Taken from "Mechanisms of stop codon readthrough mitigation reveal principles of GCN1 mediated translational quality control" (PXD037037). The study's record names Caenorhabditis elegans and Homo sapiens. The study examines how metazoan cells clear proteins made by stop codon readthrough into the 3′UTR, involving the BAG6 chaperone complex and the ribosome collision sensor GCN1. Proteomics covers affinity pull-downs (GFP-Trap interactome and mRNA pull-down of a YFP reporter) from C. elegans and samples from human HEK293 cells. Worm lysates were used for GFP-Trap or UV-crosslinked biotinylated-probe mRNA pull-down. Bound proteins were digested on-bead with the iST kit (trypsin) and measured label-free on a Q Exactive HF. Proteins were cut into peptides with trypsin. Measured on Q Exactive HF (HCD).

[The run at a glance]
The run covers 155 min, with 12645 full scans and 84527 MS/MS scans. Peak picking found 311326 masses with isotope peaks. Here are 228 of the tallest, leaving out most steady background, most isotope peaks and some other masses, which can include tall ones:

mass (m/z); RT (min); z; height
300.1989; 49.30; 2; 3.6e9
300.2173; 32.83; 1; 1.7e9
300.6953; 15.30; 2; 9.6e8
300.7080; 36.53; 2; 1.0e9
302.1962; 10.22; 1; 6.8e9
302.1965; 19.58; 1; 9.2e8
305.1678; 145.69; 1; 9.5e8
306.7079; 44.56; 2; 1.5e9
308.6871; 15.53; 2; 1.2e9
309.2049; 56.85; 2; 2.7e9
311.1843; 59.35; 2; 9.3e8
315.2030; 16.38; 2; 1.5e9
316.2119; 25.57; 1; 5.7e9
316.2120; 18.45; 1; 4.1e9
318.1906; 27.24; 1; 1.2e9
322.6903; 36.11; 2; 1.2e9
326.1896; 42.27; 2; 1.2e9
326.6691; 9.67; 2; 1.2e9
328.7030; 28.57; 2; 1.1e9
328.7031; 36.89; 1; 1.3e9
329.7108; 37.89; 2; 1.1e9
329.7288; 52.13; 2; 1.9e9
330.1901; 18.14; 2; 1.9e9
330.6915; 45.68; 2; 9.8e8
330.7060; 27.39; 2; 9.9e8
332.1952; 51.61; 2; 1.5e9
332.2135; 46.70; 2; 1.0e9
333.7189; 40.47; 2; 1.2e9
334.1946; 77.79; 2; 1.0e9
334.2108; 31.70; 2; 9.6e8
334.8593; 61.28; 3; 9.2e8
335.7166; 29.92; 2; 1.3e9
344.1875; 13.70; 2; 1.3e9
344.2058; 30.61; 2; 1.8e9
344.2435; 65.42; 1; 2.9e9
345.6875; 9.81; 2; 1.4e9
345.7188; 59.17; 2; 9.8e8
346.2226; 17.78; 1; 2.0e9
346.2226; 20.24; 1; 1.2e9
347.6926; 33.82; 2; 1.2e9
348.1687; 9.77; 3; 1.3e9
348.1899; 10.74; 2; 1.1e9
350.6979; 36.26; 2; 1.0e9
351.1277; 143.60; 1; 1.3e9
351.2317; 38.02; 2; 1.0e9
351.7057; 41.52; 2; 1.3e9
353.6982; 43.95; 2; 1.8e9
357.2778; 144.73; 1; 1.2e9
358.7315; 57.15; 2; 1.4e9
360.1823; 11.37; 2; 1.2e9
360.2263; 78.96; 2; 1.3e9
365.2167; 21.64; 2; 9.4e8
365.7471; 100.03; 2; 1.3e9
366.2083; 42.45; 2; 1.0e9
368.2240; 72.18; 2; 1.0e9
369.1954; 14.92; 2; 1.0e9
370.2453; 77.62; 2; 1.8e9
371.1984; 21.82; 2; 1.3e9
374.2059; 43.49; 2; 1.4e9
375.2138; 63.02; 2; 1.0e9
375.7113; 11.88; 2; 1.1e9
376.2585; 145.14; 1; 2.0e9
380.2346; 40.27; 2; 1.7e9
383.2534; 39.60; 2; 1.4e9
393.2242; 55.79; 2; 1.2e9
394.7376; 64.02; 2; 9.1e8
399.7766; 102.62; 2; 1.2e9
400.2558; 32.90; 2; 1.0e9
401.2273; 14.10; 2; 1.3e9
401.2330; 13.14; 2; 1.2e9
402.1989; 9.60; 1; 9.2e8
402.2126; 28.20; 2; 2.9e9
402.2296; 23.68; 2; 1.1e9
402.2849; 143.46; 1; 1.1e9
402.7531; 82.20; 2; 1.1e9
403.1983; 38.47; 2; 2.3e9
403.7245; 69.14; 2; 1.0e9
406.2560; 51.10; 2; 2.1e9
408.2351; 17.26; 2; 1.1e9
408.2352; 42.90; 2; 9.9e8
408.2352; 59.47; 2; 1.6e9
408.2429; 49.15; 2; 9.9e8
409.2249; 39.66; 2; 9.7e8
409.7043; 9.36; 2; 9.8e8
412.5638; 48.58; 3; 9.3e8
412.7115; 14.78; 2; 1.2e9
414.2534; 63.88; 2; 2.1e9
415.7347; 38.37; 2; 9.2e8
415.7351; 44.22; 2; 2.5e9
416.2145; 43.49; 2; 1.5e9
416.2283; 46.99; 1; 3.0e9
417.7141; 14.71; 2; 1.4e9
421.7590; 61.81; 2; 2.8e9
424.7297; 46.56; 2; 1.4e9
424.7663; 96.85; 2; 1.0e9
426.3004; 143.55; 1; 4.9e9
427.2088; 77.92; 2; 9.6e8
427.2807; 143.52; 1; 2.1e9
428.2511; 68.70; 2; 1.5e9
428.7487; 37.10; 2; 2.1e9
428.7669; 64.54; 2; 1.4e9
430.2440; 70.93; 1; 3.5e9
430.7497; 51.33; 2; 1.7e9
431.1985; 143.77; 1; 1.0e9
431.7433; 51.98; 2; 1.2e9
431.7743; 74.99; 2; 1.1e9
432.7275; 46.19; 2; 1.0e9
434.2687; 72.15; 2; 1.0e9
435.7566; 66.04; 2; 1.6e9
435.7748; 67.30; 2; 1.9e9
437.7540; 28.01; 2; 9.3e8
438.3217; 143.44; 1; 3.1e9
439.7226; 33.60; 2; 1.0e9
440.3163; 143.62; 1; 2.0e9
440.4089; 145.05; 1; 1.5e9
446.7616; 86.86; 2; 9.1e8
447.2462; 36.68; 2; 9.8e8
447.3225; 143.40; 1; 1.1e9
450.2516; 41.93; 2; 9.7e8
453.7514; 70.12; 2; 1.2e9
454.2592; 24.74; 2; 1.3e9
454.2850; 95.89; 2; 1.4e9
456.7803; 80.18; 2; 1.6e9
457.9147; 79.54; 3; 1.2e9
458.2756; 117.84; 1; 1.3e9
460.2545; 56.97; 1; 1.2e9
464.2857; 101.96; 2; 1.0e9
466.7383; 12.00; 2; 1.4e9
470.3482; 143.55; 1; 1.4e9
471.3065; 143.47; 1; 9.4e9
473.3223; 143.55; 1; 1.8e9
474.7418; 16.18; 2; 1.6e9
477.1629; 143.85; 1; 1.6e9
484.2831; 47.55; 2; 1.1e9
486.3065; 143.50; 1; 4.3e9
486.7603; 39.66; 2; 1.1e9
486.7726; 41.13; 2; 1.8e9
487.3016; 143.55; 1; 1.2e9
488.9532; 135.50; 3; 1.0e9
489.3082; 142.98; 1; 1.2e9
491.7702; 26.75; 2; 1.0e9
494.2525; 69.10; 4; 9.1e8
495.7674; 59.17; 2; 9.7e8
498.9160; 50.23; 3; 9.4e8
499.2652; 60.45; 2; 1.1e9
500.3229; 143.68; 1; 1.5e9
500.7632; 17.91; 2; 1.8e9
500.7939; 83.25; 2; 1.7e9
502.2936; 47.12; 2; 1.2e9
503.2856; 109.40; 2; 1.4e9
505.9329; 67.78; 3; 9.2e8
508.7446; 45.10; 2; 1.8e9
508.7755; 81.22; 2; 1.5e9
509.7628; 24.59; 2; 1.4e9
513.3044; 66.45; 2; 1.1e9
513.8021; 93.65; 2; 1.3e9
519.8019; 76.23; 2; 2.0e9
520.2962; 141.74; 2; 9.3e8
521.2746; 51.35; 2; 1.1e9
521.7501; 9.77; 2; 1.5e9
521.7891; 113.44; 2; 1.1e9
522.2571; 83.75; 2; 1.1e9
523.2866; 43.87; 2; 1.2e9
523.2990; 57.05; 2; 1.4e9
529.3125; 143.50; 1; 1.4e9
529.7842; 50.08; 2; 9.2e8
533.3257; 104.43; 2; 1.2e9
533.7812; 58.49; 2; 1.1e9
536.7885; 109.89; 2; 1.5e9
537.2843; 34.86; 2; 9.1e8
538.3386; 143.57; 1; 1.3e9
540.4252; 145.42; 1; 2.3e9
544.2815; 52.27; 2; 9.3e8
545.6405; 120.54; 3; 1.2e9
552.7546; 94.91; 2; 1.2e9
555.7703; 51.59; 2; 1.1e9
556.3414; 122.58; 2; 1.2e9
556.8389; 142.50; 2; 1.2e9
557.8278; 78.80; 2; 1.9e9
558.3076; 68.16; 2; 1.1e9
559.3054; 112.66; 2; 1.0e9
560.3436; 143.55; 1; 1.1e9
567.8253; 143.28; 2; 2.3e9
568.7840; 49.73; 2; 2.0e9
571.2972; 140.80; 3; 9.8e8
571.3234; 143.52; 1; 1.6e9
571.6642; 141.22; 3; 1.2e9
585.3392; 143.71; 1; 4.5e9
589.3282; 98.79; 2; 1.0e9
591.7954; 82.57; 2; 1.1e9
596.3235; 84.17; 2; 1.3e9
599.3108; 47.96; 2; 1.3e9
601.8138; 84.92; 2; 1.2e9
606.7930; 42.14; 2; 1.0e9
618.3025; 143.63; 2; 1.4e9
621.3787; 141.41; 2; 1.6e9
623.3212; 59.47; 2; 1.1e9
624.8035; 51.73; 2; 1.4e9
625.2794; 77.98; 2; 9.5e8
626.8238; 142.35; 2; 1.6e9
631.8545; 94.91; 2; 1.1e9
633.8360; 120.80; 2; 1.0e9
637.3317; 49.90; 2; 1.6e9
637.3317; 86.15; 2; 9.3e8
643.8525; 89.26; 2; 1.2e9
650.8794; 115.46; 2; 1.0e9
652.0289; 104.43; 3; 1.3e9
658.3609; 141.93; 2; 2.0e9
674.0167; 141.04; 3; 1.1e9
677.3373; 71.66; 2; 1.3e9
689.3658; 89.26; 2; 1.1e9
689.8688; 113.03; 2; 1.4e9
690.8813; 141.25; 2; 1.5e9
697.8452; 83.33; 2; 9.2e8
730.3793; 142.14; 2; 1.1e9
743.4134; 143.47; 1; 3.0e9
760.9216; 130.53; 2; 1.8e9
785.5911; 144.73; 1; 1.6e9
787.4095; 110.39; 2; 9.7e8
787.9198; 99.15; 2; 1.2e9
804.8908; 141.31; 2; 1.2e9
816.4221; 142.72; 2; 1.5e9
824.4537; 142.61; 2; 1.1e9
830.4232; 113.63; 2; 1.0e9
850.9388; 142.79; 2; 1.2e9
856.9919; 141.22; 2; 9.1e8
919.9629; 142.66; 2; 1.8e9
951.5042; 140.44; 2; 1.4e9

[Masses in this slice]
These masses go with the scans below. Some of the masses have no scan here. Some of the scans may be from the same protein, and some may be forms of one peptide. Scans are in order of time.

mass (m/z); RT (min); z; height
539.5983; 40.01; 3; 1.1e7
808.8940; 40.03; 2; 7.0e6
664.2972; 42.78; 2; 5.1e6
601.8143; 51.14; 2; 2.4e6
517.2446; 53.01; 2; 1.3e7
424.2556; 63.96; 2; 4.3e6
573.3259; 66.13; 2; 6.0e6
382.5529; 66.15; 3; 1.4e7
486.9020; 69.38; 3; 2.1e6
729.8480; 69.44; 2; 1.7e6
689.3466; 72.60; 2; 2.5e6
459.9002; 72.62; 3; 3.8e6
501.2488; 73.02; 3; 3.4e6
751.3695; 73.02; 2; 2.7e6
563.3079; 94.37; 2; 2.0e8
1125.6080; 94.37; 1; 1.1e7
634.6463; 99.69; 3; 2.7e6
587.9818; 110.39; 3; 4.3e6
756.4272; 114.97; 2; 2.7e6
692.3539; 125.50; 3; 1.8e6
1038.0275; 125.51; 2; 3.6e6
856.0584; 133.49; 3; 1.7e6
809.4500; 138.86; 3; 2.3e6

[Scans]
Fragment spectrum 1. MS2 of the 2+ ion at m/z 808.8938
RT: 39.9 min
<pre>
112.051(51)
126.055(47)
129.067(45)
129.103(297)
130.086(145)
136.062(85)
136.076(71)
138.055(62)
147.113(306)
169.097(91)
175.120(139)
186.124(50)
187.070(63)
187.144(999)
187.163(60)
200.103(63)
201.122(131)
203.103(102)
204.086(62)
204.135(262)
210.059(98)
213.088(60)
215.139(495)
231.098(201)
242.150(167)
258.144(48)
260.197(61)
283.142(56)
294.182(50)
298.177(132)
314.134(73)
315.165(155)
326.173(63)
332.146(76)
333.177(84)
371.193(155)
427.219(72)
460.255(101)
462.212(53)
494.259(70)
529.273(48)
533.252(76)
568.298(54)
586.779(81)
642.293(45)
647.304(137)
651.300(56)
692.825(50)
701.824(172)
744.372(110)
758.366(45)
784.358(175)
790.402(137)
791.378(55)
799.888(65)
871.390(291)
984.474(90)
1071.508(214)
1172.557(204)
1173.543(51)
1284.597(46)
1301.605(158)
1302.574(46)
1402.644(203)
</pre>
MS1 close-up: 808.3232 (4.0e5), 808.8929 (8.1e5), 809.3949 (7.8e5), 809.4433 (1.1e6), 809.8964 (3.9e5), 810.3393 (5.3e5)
Leading candidate: TLTETSLSHNAEEGK
Estimated confidence: 0.99
From: Importin subunit alpha-2 (ima-2, P91276)
Annotated peaks: 129.103 is y1-H2O | 130.086 is y1-NH3 | 147.113 is y1 | 186.124 is y2-H2O | 187.070 is int(EG) | 187.144 is a2 | 201.122 is int(SL) | 203.103 is int(TE-CO) | 204.135 is y2 | 213.088 is int(TE-H2O) | 215.139 is b2 | 231.098 is int(TE) | 298.177 is b3-H2O | 314.134 is int(TET-H2O) | 315.165 is y3-H2O | 332.146 is int(TET) | 333.177 is y3 | 427.219 is b4-H2O | 462.212 is y4 | 533.252 is y5 | 586.779 is y11²⁺ | 642.293 is y12-H2O²⁺ | 647.304 is y6 | 651.300 is y12²⁺ | 692.825 is y13-H2O²⁺ | 701.824 is y13²⁺ | 758.366 is y14²⁺ | 784.358 is y7 | 799.888 is p-H2O²⁺ | 871.390 is y8 | 984.474 is y9 | 1071.508 is y10 | 1172.557 is y11 | 1284.597 is b12 | 1301.605 is y12 | 1402.644 is y13

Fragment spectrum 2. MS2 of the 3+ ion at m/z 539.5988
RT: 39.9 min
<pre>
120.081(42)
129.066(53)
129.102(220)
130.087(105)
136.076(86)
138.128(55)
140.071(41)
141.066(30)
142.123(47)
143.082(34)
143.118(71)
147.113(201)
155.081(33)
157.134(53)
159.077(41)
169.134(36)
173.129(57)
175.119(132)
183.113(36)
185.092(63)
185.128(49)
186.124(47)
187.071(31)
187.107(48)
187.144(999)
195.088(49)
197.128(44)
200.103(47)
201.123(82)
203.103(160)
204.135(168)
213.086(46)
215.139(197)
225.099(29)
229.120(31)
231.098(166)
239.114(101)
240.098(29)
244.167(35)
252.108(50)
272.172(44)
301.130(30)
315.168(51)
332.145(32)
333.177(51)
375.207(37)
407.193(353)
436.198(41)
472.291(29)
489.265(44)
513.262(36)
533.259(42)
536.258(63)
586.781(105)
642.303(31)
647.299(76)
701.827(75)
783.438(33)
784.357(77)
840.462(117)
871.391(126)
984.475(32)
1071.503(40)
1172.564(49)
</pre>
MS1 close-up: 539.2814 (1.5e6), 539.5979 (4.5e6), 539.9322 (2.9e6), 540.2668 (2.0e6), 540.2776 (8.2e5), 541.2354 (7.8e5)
The same neutral mass as scan 1, in a different charge state and at about the same time. The peaks in common include that scan's y6, y7, y8, y9, y10, y11, y11²⁺ and y13²⁺.
Leading candidate: TLTETSLSHNAEEGK
Estimated confidence: 0.99
From: Importin subunit alpha-2 (ima-2, P91276)
Annotated peaks: 129.102 is y1-H2O | 130.087 is y1-NH3 | 147.113 is y1 | 159.077 is int(EG-CO) | 173.129 is int(SL-CO) | 183.113 is int(SL-H2O) | 186.124 is y2-H2O | 187.071 is int(EG) | 187.107 is y2-NH3 | 187.144 is a2 | 197.128 is b2-H2O | 201.123 is int(SL) | 203.103 is int(TE-CO) | 204.135 is y2 | 213.086 is int(TE-H2O) | 215.139 is b2 | 225.099 is int(SH) | 231.098 is int(TE) | 252.108 is int(HN) | 315.168 is y3-H2O | 332.145 is int(TET) | 333.177 is y3 | 436.198 is y8²⁺ | 533.259 is y5 | 536.258 is y10²⁺ | 586.781 is y11²⁺ | 642.303 is y12-H2O²⁺ | 647.299 is y6 | 701.827 is y13²⁺ | 784.357 is y7 | 871.391 is y8 | 984.475 is y9 | 1071.503 is y10 | 1172.564 is y11

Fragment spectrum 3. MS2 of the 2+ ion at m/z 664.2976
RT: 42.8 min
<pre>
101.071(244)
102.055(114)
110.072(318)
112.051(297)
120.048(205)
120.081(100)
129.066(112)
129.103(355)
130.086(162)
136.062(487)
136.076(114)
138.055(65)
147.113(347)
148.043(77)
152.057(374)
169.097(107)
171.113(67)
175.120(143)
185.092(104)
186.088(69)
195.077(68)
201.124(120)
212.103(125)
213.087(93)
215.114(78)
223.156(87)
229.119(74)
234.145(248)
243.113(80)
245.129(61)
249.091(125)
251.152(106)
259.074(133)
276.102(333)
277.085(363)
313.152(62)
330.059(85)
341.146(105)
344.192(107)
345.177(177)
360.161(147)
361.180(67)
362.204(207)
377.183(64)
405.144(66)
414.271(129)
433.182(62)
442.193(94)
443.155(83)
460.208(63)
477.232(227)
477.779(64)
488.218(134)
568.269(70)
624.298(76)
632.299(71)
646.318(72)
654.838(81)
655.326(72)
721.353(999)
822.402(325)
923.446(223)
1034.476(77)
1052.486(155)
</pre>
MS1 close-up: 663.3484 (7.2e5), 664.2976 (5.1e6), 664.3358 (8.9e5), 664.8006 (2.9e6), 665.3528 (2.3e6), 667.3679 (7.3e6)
Leading candidate: GAM[Oxidation]ETTPFDQSK
Estimated confidence: 0.99
From: FAD/NAD(P)-binding domain-containing protein (sqrd-1, O62133)
Annotated peaks: 101.071 is a2 | 102.055 is immonium E | 120.081 is immonium F | 129.066 is b2 | 129.103 is y1-H2O | 130.086 is y1-NH3 | 147.113 is y1 | 212.103 is b3-CH4SO | 234.145 is y2 | 245.129 is int(PF) | 249.091 is int(M[Oxidation]E-CO) | 259.074 is int(M[Oxidation]E-H2O) | 276.102 is b3 | 277.085 is int(M[Oxidation]E) | 341.146 is b4-CH4SO | 344.192 is y3-H2O | 345.177 is y3-NH3 | 361.180 is y6²⁺ | 362.204 is y3 | 405.144 is b4 | 442.193 is b5-CH4SO | 460.208 is y4-NH3 | 477.232 is y4 | 488.218 is int(PFDQ) | 624.298 is y5 | 632.299 is p-CH4SO²⁺ | 721.353 is y6 | 822.402 is y7 | 923.446 is y8 | 1034.476 is y9-H2O | 1052.486 is y9

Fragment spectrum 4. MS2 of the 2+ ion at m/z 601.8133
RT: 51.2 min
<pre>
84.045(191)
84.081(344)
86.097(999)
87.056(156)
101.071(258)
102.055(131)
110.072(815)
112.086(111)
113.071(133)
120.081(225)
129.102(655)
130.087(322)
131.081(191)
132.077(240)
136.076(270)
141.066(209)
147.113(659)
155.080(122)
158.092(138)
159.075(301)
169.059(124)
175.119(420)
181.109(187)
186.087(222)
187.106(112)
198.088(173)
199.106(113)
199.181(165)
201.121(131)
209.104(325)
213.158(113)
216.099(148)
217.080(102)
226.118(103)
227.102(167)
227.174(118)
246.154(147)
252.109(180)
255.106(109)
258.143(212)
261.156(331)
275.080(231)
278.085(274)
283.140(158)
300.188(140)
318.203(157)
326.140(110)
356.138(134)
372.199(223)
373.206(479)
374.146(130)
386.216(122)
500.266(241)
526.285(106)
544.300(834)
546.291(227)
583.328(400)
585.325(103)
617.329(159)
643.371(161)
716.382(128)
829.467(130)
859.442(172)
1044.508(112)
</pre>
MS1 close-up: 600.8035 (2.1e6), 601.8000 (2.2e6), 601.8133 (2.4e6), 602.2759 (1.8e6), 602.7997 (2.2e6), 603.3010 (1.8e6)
Leading candidate: NC[Carbamidomethyl]VIVAPTGSGK
Estimated confidence: 0.99
From: Helicase ATP-binding domain-containing protein (drh-3, Q93413)
Annotated peaks: 84.081 is immonium K-NH3 | 86.097 is immonium L/I | 87.056 is a1 | 129.102 is y1-H2O | 130.087 is y1-NH3 | 147.113 is y1 | 187.106 is y2-NH3 | 275.080 is b2 | 356.138 is b3-H2O | 374.146 is b3 | 546.291 is y6 | 617.329 is y7 | 716.382 is y8 | 829.467 is y9

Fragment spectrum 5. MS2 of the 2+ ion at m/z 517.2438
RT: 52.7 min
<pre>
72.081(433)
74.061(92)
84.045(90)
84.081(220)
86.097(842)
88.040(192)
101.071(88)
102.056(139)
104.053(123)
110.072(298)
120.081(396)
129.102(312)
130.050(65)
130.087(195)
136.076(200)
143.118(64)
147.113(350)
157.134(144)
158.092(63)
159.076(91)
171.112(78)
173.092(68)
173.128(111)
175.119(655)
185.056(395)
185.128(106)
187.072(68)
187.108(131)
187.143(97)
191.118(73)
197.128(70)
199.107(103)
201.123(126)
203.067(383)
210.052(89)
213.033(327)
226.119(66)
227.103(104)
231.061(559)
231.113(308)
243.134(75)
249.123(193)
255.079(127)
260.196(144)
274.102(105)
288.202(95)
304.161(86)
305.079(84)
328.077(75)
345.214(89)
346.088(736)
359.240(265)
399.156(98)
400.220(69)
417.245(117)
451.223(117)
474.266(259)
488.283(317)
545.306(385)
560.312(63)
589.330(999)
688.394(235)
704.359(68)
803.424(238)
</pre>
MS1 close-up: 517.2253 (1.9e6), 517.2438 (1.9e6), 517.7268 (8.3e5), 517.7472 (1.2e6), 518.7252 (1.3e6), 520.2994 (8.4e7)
Leading candidate: DDDVTALER
Estimated confidence: 0.90
Runners-up: DDVDTAIER, 0.10
From: Neuropeptide-like peptide 36 (nlp-36, Q03561)
Annotated peaks under the best match: 72.081 is immonium V | 74.061 is immonium T | 84.045 is immonium E-H2O | 86.097 is immonium L/I | 88.040 is a1 | 102.056 is immonium E | 157.134 is int(AL-CO) | 158.092 is y1-NH3 | 173.092 is int(TA) | 173.128 is int(VT-CO) | 175.119 is y1 | 185.128 is int(AL) | 201.123 is int(VT) | 203.067 is a2 | 231.061 is b2 | 243.134 is int(LE) | 304.161 is y2 | 328.077 is b3-H2O | 346.088 is b3 | 400.220 is y3-NH3 | 417.245 is y3 | 488.283 is y4 | 589.330 is y5 | 688.394 is y6 | 803.424 is y7

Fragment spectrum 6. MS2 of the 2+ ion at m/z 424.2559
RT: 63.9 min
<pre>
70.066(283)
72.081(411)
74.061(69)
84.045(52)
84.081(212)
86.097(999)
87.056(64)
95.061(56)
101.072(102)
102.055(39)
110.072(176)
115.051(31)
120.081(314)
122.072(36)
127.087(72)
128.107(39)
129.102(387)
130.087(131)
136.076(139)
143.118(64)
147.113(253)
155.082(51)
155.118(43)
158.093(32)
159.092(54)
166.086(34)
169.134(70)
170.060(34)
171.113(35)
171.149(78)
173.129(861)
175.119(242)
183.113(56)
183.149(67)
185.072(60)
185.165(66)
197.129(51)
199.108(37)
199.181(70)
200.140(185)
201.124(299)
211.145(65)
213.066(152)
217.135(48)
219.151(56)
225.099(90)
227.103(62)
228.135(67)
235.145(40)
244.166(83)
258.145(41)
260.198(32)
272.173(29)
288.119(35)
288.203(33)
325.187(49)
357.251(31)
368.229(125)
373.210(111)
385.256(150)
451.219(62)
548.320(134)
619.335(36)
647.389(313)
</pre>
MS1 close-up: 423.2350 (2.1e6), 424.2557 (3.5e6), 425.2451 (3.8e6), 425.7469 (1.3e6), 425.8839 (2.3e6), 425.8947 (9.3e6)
Leading candidate: TVVYPLR
Estimated confidence: 0.99
From: Ribosomal L1 domain-containing protein (CELE_F53F4.11, Q20720)
Annotated peaks: 70.066 is immonium P | 72.081 is immonium V | 74.061 is a1 | 86.097 is immonium L/I | 136.076 is immonium Y | 158.093 is y1-NH3 | 173.129 is a2 | 175.119 is y1 | 183.113 is b2-H2O | 183.149 is int(PL-CO) | 201.124 is b2 | 211.145 is int(PL) | 288.203 is y2 | 368.229 is y3-NH3 | 385.256 is y3 | 548.320 is y4 | 647.389 is y5

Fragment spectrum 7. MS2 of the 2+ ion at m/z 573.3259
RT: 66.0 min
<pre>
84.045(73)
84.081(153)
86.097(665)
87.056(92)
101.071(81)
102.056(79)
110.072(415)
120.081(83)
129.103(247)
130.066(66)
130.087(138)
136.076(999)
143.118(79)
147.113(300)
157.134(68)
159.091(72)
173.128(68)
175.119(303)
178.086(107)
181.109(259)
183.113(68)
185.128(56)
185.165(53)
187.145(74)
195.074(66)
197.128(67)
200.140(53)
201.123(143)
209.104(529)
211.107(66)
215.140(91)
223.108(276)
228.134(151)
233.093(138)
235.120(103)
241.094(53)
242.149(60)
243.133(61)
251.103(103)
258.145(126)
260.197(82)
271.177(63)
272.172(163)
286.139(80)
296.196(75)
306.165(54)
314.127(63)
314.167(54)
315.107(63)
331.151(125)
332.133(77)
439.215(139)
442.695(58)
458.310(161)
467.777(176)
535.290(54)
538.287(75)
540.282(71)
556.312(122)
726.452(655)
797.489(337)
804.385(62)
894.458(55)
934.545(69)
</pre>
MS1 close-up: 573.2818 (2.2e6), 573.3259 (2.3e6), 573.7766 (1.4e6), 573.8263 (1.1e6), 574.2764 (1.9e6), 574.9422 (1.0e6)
Leading candidate: NPHAPLEVLR
Estimated confidence: 0.90
From: Importin subunit alpha-2 (ima-2, P91276)
Annotated peaks: 84.045 is immonium E-H2O | 86.097 is immonium L/I | 87.056 is a1 | 102.056 is immonium E | 110.072 is immonium H | 175.119 is y1 | 195.074 is b2-NH3 | 271.177 is y2-NH3 | 331.151 is b3-H2O | 332.133 is b3-NH3 | 467.777 is y8²⁺ | 726.452 is y6 | 797.489 is y7 | 934.545 is y8

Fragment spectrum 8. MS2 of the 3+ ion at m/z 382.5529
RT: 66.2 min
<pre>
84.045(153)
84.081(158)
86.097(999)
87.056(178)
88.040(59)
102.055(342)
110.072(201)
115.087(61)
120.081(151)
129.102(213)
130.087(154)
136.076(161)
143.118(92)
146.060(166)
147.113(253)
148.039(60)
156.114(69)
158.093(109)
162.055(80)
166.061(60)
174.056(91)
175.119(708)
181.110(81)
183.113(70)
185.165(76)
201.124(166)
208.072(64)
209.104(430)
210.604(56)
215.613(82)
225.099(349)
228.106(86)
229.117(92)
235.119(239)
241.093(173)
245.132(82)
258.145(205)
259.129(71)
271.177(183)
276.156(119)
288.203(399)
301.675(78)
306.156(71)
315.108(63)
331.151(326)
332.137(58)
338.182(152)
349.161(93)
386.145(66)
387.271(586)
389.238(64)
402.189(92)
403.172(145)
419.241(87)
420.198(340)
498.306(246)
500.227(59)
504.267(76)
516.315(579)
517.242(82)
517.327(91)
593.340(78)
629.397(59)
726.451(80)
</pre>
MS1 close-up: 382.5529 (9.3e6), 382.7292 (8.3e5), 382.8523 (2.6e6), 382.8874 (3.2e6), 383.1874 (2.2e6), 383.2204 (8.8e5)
Leading candidate: NPHAPLEVLR
Estimated confidence: 0.99
From: Importin subunit alpha-2 (ima-2, P91276)
Annotated peaks: 84.045 is immonium E-H2O | 86.097 is immonium L/I | 87.056 is a1 | 102.055 is immonium E | 110.072 is immonium H | 158.093 is y1-NH3 | 175.119 is y1 | 181.110 is int(HA-CO) | 201.124 is int(EV-CO) | 209.104 is int(HA) | 210.604 is b4²⁺ | 229.117 is int(EV) | 235.119 is int(PH) | 259.129 is b5²⁺ | 271.177 is y2-NH3 | 288.203 is y2 | 306.156 is int(PHA) | 331.151 is b3-H2O | 332.137 is b3-NH3 | 349.161 is b3 | 387.271 is y3 | 402.189 is b4-H2O | 403.172 is b4-NH3 | 419.241 is int(HAPL) | 420.198 is b4 | 498.306 is y4-H2O | 500.227 is b5-NH3 | 516.315 is y4 | 629.397 is y5 | 726.451 is y6

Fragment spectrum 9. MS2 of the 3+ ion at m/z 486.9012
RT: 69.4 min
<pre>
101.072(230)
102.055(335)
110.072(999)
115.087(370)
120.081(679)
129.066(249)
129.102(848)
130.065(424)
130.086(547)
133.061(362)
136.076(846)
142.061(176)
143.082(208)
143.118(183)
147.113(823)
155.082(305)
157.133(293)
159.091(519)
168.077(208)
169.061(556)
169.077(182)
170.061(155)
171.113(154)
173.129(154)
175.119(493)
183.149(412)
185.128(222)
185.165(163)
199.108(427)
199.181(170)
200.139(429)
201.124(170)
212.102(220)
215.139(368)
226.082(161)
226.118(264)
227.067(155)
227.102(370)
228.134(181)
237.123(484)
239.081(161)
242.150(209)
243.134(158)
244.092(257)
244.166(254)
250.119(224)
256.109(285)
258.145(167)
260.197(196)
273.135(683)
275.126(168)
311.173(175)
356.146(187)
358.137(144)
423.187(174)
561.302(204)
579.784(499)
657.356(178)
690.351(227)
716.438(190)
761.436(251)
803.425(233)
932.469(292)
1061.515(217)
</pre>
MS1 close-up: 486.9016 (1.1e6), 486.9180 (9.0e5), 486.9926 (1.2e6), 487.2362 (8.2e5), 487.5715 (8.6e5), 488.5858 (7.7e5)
Leading candidate: NWPEELEEREK
Estimated confidence: 0.99
From: Helicase ATP-binding domain-containing protein (drh-3, Q93413)
Annotated peaks: 102.055 is immonium E | 129.102 is y1-H2O | 130.086 is y1-NH3 | 147.113 is y1 | 159.091 is immonium W | 258.145 is y2-H2O | 273.135 is a2 | 356.146 is int(PEE) | 561.302 is y4 | 579.784 is y9²⁺ | 690.351 is y5 | 803.425 is y6 | 932.469 is y7 | 1061.515 is y8

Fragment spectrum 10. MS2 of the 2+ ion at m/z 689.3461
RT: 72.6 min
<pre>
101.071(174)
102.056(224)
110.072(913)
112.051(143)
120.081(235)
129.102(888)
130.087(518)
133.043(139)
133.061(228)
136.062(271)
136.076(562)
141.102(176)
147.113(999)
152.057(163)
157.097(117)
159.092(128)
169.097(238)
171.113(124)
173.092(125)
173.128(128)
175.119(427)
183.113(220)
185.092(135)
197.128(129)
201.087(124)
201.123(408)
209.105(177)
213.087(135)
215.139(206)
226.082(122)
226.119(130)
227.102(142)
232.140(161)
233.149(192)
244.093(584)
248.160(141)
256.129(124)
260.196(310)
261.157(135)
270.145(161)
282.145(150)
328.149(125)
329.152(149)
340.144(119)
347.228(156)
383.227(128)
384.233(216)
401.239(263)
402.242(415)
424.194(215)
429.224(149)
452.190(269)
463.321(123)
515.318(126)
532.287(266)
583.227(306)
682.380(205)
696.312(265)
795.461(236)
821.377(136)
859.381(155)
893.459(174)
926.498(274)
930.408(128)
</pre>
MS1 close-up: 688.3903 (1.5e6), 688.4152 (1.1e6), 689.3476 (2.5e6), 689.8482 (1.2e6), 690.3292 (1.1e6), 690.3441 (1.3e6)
Leading candidate: DQAHMIYATSLK
Estimated confidence: 0.99
From: FAD/NAD(P)-binding domain-containing protein (sqrd-1, O62133)
Annotated peaks: 101.071 is immonium Q | 110.072 is immonium H | 129.102 is y1-H2O | 130.087 is y1-NH3 | 136.076 is immonium Y | 147.113 is y1 | 173.092 is int(AT) | 173.128 is int(SL-CO) | 183.113 is int(SL-H2O) | 201.123 is int(SL) | 209.105 is int(AH) | 226.082 is b2-H2O | 244.093 is b2 | 260.196 is y2 | 340.144 is b6-NH3²⁺ | 347.228 is y3 | 424.194 is a4 | 452.190 is b4 | 532.287 is y9²⁺ | 583.227 is b5 | 682.380 is y6 | 696.312 is b6 | 795.461 is y7 | 859.381 is b7 | 926.498 is y8 | 930.408 is b8

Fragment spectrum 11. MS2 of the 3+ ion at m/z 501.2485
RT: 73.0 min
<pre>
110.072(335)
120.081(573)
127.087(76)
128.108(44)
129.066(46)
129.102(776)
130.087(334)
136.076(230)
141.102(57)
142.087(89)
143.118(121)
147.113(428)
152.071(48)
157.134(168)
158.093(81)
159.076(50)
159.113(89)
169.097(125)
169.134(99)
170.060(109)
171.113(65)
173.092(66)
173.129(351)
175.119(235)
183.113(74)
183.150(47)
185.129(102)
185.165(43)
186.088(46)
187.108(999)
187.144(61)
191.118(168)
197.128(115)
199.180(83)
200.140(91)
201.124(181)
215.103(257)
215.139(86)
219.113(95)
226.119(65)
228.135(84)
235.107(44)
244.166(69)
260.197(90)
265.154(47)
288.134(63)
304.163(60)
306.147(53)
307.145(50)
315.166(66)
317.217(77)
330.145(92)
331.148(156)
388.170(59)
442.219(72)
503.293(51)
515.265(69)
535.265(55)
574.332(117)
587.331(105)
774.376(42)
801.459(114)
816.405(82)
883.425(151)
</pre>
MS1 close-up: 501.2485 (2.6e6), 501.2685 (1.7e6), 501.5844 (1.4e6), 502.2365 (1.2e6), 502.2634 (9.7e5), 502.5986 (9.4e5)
Leading candidate: DVAFSVGHEQDGIK
Estimated confidence: 0.90
From: Probable peptidyl-glycine alpha-amidating monooxygenase pamn-1 (pamn-1, P83388)
Annotated peaks: 110.072 is immonium H | 120.081 is immonium F | 129.102 is y1-H2O | 130.087 is y1-NH3 | 147.113 is y1 | 159.113 is y3²⁺ | 187.108 is a2 | 215.103 is b2 | 260.197 is y2 | 288.134 is int(AFS-H2O) | 306.147 is int(AFS) | 317.217 is y3 | 442.219 is y8²⁺ | 535.265 is y10²⁺ | 883.425 is y8

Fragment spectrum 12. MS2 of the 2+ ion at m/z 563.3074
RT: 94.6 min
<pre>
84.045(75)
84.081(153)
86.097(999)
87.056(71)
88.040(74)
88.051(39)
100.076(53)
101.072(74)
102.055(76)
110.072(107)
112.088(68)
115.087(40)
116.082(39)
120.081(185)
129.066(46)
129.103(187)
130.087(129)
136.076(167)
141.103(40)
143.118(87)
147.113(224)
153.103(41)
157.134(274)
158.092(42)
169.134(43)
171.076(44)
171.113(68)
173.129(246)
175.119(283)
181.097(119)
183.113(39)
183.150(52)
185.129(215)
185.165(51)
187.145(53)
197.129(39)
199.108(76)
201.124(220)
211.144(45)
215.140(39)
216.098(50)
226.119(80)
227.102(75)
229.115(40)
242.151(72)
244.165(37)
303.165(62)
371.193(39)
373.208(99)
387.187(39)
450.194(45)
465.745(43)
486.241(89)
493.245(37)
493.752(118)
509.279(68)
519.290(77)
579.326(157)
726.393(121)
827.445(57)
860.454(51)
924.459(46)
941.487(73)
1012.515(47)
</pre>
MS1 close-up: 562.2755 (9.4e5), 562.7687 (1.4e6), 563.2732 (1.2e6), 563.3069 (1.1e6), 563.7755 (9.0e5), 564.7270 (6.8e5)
Leading candidate: LANTFGALYR
Estimated confidence: 0.99
From: Probable ATP synthase subunit g 1, mitochondrial (asg-1, P90921)
Annotated peaks: 86.097 is immonium L/I | 87.056 is immonium N | 101.072 is int(GA-CO) | 112.088 is immonium R-NH3 | 120.081 is immonium F | 129.066 is int(GA) | 136.076 is immonium Y | 157.134 is a2 | 158.092 is y1-NH3 | 175.119 is y1 | 185.129 is b2 | 216.098 is int(NT) | 242.151 is int(GAL) | 579.326 is y5 | 726.393 is y6 | 827.445 is y7 | 924.459 is y8-NH3 | 941.487 is y8 | 1012.515 is y9

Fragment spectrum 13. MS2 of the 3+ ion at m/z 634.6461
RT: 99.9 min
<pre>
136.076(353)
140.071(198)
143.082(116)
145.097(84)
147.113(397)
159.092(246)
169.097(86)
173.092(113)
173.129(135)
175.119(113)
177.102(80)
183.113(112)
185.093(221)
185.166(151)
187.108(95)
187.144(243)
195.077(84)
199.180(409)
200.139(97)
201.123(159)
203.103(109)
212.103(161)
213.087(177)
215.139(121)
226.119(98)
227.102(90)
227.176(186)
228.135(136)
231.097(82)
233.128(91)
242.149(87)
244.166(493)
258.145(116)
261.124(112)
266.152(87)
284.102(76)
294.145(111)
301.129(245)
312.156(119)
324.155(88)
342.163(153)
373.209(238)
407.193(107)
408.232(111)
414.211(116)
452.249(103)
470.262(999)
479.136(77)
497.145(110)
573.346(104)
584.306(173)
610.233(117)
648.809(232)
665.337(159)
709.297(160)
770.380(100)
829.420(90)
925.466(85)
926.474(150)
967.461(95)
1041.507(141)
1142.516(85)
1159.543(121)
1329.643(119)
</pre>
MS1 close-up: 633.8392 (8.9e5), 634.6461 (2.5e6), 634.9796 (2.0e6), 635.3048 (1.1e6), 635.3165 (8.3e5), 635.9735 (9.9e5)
Leading candidate: ETVIYHQNFWNPPEK
Estimated confidence: 0.99
From: 1,4-alpha-glucan branching enzyme (CELE_T04A8.7, Q22137)
Annotated peaks: 136.076 is immonium Y | 147.113 is y1 | 159.092 is immonium W | 187.108 is y3²⁺ | 203.103 is a2 | 213.087 is b2-H2O | 231.097 is b2 | 258.145 is y2-H2O | 312.156 is b3-H2O | 324.155 is int(PPE) | 373.209 is y3 | 414.211 is int(IYH) | 452.249 is y4-H2O | 470.262 is y4 | 584.306 is y5 | 648.809 is y10²⁺ | 770.380 is y6 | 967.461 is b8-H2O | 1142.516 is y9-NH3 | 1159.543 is y9

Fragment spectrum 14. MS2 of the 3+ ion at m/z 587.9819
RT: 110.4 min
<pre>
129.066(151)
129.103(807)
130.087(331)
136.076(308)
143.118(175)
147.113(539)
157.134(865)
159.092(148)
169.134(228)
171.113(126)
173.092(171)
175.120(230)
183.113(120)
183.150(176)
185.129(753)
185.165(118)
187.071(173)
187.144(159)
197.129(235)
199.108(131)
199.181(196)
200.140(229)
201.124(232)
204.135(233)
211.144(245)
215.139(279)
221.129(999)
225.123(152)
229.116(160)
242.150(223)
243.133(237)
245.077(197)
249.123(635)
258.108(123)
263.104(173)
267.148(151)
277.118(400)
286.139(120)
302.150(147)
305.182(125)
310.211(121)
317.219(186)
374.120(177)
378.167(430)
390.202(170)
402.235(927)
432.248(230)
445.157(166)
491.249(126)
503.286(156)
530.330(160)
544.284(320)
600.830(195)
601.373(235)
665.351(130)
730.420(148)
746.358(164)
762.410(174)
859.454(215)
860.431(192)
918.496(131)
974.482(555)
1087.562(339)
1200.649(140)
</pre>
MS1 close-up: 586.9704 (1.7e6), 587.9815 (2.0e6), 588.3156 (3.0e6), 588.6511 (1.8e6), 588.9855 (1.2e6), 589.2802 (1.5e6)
Leading candidate: IATFELLDEEAKPTGK
Estimated confidence: 0.99
From: FAD/NAD(P)-binding domain-containing protein (sqrd-1, O62133)
Annotated peaks: 129.103 is y1-H2O | 130.087 is y1-NH3 | 147.113 is y1 | 157.134 is a2 | 185.129 is b2 | 204.135 is y2 | 305.182 is y3 | 374.120 is int(DEE) | 378.167 is int(TFE) | 390.202 is int(FEL) | 402.235 is y4 | 445.157 is int(DEEA) | 491.249 is int(TFEL) | 503.286 is int(FELL) | 530.330 is y5 | 544.284 is y10²⁺ | 600.830 is y11²⁺ | 601.373 is y6 | 665.351 is y12²⁺ | 730.420 is y7 | 859.454 is y8 | 974.482 is y9 | 1087.562 is y10 | 1200.649 is y11

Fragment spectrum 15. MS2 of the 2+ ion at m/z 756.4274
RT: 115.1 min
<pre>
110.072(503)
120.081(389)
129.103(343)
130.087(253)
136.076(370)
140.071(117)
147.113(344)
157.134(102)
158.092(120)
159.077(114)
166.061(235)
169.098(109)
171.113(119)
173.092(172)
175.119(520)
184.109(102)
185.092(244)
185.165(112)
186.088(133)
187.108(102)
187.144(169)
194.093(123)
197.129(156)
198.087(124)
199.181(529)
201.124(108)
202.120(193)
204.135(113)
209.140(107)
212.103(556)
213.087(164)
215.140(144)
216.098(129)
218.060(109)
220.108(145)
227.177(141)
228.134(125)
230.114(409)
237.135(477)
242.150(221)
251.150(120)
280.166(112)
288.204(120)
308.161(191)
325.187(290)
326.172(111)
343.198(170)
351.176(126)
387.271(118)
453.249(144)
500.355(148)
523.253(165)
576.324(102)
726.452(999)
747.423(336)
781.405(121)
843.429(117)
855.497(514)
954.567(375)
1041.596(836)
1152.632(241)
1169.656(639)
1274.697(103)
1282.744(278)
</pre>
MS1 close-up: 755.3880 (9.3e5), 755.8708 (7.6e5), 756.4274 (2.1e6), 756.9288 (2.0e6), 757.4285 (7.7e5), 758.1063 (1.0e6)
Leading candidate: QTIQSVEPEIVLR
Estimated confidence: 0.99
From: Helicase ATP-binding domain-containing protein (drh-3, Q93413)
Annotated peaks: 158.092 is y1-NH3 | 169.098 is int(SV-H2O) | 175.119 is y1 | 187.108 is int(SV) | 187.144 is int(TI-CO) | 197.129 is int(TI-H2O) | 198.087 is int(QS-H2O) | 202.120 is a2 | 212.103 is b2-H2O | 213.087 is b2-NH3 | 215.140 is int(TI) | 216.098 is int(QS) | 230.114 is b2 | 242.150 is int(IQ) | 288.204 is y2 | 325.187 is b3-H2O | 326.172 is b3-NH3 | 343.198 is b3 | 387.271 is y3 | 453.249 is b4-H2O | 500.355 is y4 | 576.324 is y10-H2O²⁺ | 726.452 is y6 | 747.423 is p-H2O²⁺ | 855.497 is y7 | 954.567 is y8 | 1041.596 is y9 | 1152.632 is y10-NH3 | 1169.656 is y10 | 1282.744 is y11

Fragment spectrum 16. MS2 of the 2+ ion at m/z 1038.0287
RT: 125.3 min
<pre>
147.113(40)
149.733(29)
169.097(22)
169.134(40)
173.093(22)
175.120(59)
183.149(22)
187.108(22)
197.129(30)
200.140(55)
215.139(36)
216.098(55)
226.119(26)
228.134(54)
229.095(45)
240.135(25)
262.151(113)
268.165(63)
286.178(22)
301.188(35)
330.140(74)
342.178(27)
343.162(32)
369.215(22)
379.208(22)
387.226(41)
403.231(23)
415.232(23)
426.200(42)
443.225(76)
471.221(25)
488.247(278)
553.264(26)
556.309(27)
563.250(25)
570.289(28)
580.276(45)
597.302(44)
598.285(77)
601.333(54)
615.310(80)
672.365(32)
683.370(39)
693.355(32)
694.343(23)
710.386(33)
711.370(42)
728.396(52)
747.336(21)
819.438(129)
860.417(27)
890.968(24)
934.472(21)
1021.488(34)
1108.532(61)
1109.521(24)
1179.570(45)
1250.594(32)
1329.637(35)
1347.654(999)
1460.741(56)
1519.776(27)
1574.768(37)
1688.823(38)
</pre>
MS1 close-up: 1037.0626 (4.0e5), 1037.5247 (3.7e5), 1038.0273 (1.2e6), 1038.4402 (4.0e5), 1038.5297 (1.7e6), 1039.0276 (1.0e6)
Leading candidate: ATITNNIPAASSDFALPESR
Estimated confidence: 0.99
From: Signal recognition particle subunit SRP72 (srpa-72, P91240)
Annotated peaks: 169.097 is int(PA) | 173.093 is b2 | 175.120 is y1 | 197.129 is int(TI-H2O) | 200.140 is int(NI-CO) | 215.139 is int(TI) | 216.098 is int(TN) | 228.134 is int(NI) | 229.095 is int(NN) | 240.135 is int(PAA) | 262.151 is y2 | 268.165 is b3-H2O | 286.178 is b3 | 330.140 is int(TNN) | 342.178 is int(NNI) | 369.215 is b4-H2O | 387.226 is b4 | 443.225 is int(ITNN) | 471.221 is y4-NH3 | 488.247 is y4 | 597.302 is b6-H2O | 598.285 is b6-NH3 | 601.333 is y5 | 615.310 is b6 | 672.365 is y6 | 710.386 is b7-H2O | 711.370 is b7-NH3 | 728.396 is b7 | 819.438 is y7 | 934.472 is y8 | 1021.488 is y9 | 1108.532 is y10 | 1179.570 is y11 | 1250.594 is y12 | 1329.637 is y13-H2O | 1347.654 is y13 | 1460.741 is y14 | 1574.768 is y15 | 1688.823 is y16

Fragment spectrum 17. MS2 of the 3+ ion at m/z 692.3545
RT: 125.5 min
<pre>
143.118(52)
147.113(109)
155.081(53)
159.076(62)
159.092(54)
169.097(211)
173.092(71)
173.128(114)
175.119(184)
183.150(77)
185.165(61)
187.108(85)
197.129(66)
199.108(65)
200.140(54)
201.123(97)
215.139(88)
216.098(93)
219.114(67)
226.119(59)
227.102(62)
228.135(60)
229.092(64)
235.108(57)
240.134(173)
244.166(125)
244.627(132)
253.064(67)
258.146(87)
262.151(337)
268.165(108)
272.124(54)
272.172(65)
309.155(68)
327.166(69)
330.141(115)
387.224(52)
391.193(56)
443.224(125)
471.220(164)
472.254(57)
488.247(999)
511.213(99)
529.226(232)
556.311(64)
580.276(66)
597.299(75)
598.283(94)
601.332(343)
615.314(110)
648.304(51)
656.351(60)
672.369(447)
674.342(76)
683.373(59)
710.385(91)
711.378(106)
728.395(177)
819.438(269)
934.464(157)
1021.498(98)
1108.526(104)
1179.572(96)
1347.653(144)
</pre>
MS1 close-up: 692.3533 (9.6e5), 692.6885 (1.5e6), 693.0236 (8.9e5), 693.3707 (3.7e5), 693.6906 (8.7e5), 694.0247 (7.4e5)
Same neutral mass as scan 16, in a different charge state and at about the same time. Shared peaks include that scan's y5, y6, y7, y8, y9, y10, y11 and y13.
Leading candidate: ATITNNIPAASSDFALPESR
Estimated confidence: 0.99
From: Signal recognition particle subunit SRP72 (srpa-72, P91240)
Annotated peaks: 155.081 is b2-H2O | 159.076 is int(AS) | 169.097 is int(PA) | 173.092 is b2 | 175.119 is y1 | 197.129 is int(TI-H2O) | 199.108 is int(PE-CO) | 200.140 is int(NI-CO) | 215.139 is int(TI) | 216.098 is int(TN) | 219.114 is int(FA) | 227.102 is int(PE) | 228.135 is int(NI) | 229.092 is int(NN) | 240.134 is int(PAA) | 244.627 is y4²⁺ | 262.151 is y2 | 268.165 is b3-H2O | 327.166 is int(PAAS) | 330.141 is int(TNN) | 387.224 is b4 | 391.193 is y3 | 443.224 is int(ITNN) | 471.220 is y4-NH3 | 488.247 is y4 | 529.226 is int(PAASSD) | 597.299 is b6-H2O | 598.283 is b6-NH3 | 601.332 is y5 | 615.314 is b6 | 672.369 is y6 | 710.385 is b7-H2O | 728.395 is b7 | 819.438 is y7 | 934.464 is y8 | 1021.498 is y9 | 1108.526 is y10 | 1179.572 is y11 | 1347.653 is y13

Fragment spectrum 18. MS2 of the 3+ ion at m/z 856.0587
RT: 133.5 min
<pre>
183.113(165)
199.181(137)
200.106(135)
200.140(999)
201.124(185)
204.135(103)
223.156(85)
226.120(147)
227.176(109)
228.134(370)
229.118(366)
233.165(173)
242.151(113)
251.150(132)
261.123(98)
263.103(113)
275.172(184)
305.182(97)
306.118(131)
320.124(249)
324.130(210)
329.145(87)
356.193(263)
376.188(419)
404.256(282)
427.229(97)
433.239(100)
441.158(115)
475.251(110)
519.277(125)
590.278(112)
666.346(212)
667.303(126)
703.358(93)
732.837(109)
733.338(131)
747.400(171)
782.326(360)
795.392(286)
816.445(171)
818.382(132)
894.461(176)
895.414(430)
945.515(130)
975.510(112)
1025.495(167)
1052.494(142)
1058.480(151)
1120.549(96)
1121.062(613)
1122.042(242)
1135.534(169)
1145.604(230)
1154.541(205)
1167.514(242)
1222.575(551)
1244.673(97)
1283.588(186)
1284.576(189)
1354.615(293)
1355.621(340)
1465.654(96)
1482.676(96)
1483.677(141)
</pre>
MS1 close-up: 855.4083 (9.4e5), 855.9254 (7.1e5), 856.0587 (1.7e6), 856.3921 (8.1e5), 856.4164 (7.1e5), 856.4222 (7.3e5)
Leading candidate: HLC[Carbamidomethyl]AGGADLYNNLDSFDLDAEAGK
Estimated confidence: 0.99
From: Glycogen [starch] synthase (gsy-1, Q9U2D9)
Annotated peaks: 204.135 is y2 | 223.156 is a2 | 251.150 is b2 | 275.172 is y3 | 475.251 is y5 | 590.278 is y6 | 667.303 is b7 | 703.358 is y7 | 782.326 is b8 | 818.382 is y8 | 895.414 is b9 | 1052.494 is y10 | 1058.480 is b10 | 1167.514 is y11
Further peaks fit a co-eluting peptide: NIQAEEMVEFDSGIK (2+), giving 228.134 is b2 | 356.193 is b3 | 427.229 is b4 | 519.277 is y5 | 666.346 is y6 | 795.392 is y7 | 894.461 is y8 | 1025.495 is y9 | 1154.541 is y10 | 1283.588 is y11 | 1354.615 is y12 | 1482.676 is y13

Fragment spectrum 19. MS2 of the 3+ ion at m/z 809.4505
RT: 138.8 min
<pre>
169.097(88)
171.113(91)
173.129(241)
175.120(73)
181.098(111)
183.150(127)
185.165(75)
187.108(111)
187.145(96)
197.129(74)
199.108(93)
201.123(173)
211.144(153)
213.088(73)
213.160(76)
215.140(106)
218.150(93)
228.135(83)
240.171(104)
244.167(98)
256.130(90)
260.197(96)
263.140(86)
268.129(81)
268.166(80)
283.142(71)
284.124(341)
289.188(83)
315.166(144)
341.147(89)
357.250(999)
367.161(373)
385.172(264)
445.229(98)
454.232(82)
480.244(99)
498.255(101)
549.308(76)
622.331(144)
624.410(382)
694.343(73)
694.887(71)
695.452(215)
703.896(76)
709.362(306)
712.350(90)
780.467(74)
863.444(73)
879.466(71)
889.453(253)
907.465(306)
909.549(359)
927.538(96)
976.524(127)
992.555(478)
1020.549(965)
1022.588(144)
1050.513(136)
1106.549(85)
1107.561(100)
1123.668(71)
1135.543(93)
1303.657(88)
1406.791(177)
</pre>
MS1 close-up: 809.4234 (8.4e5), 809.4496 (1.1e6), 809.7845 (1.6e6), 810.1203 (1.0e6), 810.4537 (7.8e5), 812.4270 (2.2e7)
Leading candidate: RPAPAESPTLPGETLVDAPGIPLK
Estimated confidence: 0.90
From: Thioredoxin reductase 1 (trxr-1, Q17745)
Annotated peaks: 169.097 is int(PA) | 171.113 is int(GI) | 181.098 is int(PT-H2O) | 183.150 is int(LP-CO) | 185.165 is int(LV-CO) | 187.145 is int(TL-CO) | 197.129 is int(TL-H2O) | 199.108 is int(PT) | 211.144 is int(LP) | 213.160 is int(LV) | 215.140 is int(TL) | 260.197 is y2 | 268.166 is int(LPG) | 284.124 is int(PGE) | 341.147 is int(DAPG) | 357.250 is y3 | 385.172 is int(PAES) | 445.229 is b9-H2O²⁺ | 454.232 is b9²⁺ | 498.255 is int(PGETL) | 622.331 is b6 | 624.410 is y6 | 694.343 is b14-NH3²⁺ | 694.887 is y14-H2O²⁺ | 695.452 is y7 | 703.896 is y14²⁺ | 709.362 is b7 | 879.466 is a9 | 889.453 is b9-H2O | 907.465 is b9 | 909.549 is y9 | 992.555 is a10 | 1020.549 is b10 | 1123.668 is y11 | 1303.657 is b13 | 1406.791 is y14

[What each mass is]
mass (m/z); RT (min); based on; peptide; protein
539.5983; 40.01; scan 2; TLTETSLSHNAEEGK; ima-2
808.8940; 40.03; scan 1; TLTETSLSHNAEEGK; ima-2
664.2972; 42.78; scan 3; GAM[Oxidation]ETTPFDQSK; sqrd-1
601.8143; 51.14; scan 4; NC[Carbamidomethyl]VIVAPTGSGK; drh-3
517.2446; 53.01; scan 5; DDDVTALER; nlp-36
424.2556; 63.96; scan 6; TVVYPLR; Ribosomal L1 domain-containing protein (Q20720)
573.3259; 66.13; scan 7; NPHAPLEVLR; ima-2
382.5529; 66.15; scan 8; NPHAPLEVLR; ima-2
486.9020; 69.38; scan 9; NWPEELEEREK; drh-3
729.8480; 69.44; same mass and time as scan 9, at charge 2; NWPEELEEREK; drh-3
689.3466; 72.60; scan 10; DQAHMIYATSLK; sqrd-1
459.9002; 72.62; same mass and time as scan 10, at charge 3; DQAHMIYATSLK; sqrd-1
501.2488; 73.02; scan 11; DVAFSVGHEQDGIK; pamn-1
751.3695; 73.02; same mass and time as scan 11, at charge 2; DVAFSVGHEQDGIK; pamn-1
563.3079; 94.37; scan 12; LANTFGALYR; asg-1
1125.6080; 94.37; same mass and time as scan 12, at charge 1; LANTFGALYR; asg-1
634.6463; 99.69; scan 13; ETVIYHQNFWNPPEK; 1,4-alpha-glucan branching enzyme (Q22137)
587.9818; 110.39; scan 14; IATFELLDEEAKPTGK; sqrd-1
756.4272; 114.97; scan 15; QTIQSVEPEIVLR; drh-3
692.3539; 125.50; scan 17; ATITNNIPAASSDFALPESR; srpa-72
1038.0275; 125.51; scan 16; ATITNNIPAASSDFALPESR; srpa-72
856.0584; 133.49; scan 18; HLC[Carbamidomethyl]AGGADLYNNLDSFDLDAEAGK; gsy-1
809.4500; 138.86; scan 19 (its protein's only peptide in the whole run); RPAPAESPTLPGETLVDAPGIPLK; trxr-1 (rests on one peptide)

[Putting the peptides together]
- Scans 1, 2, 7 and 8: 2 peptides of Importin subunit alpha-2 (ima-2, P91276). These scans cover residues 2-16 and 251-260 of its 531 residues.
- Scans 3, 10 and 14: 3 peptides of FAD/NAD(P)-binding domain-containing protein (sqrd-1, O62133). These scans cover residues 191-202, 289-304 and 418-429 of its 471 residues.
- Scans 4, 9 and 15: 3 peptides of Helicase ATP-binding domain-containing protein (drh-3, Q93413). These scans cover residues 313-323, 387-398 and 734-746 of its 1119 residues.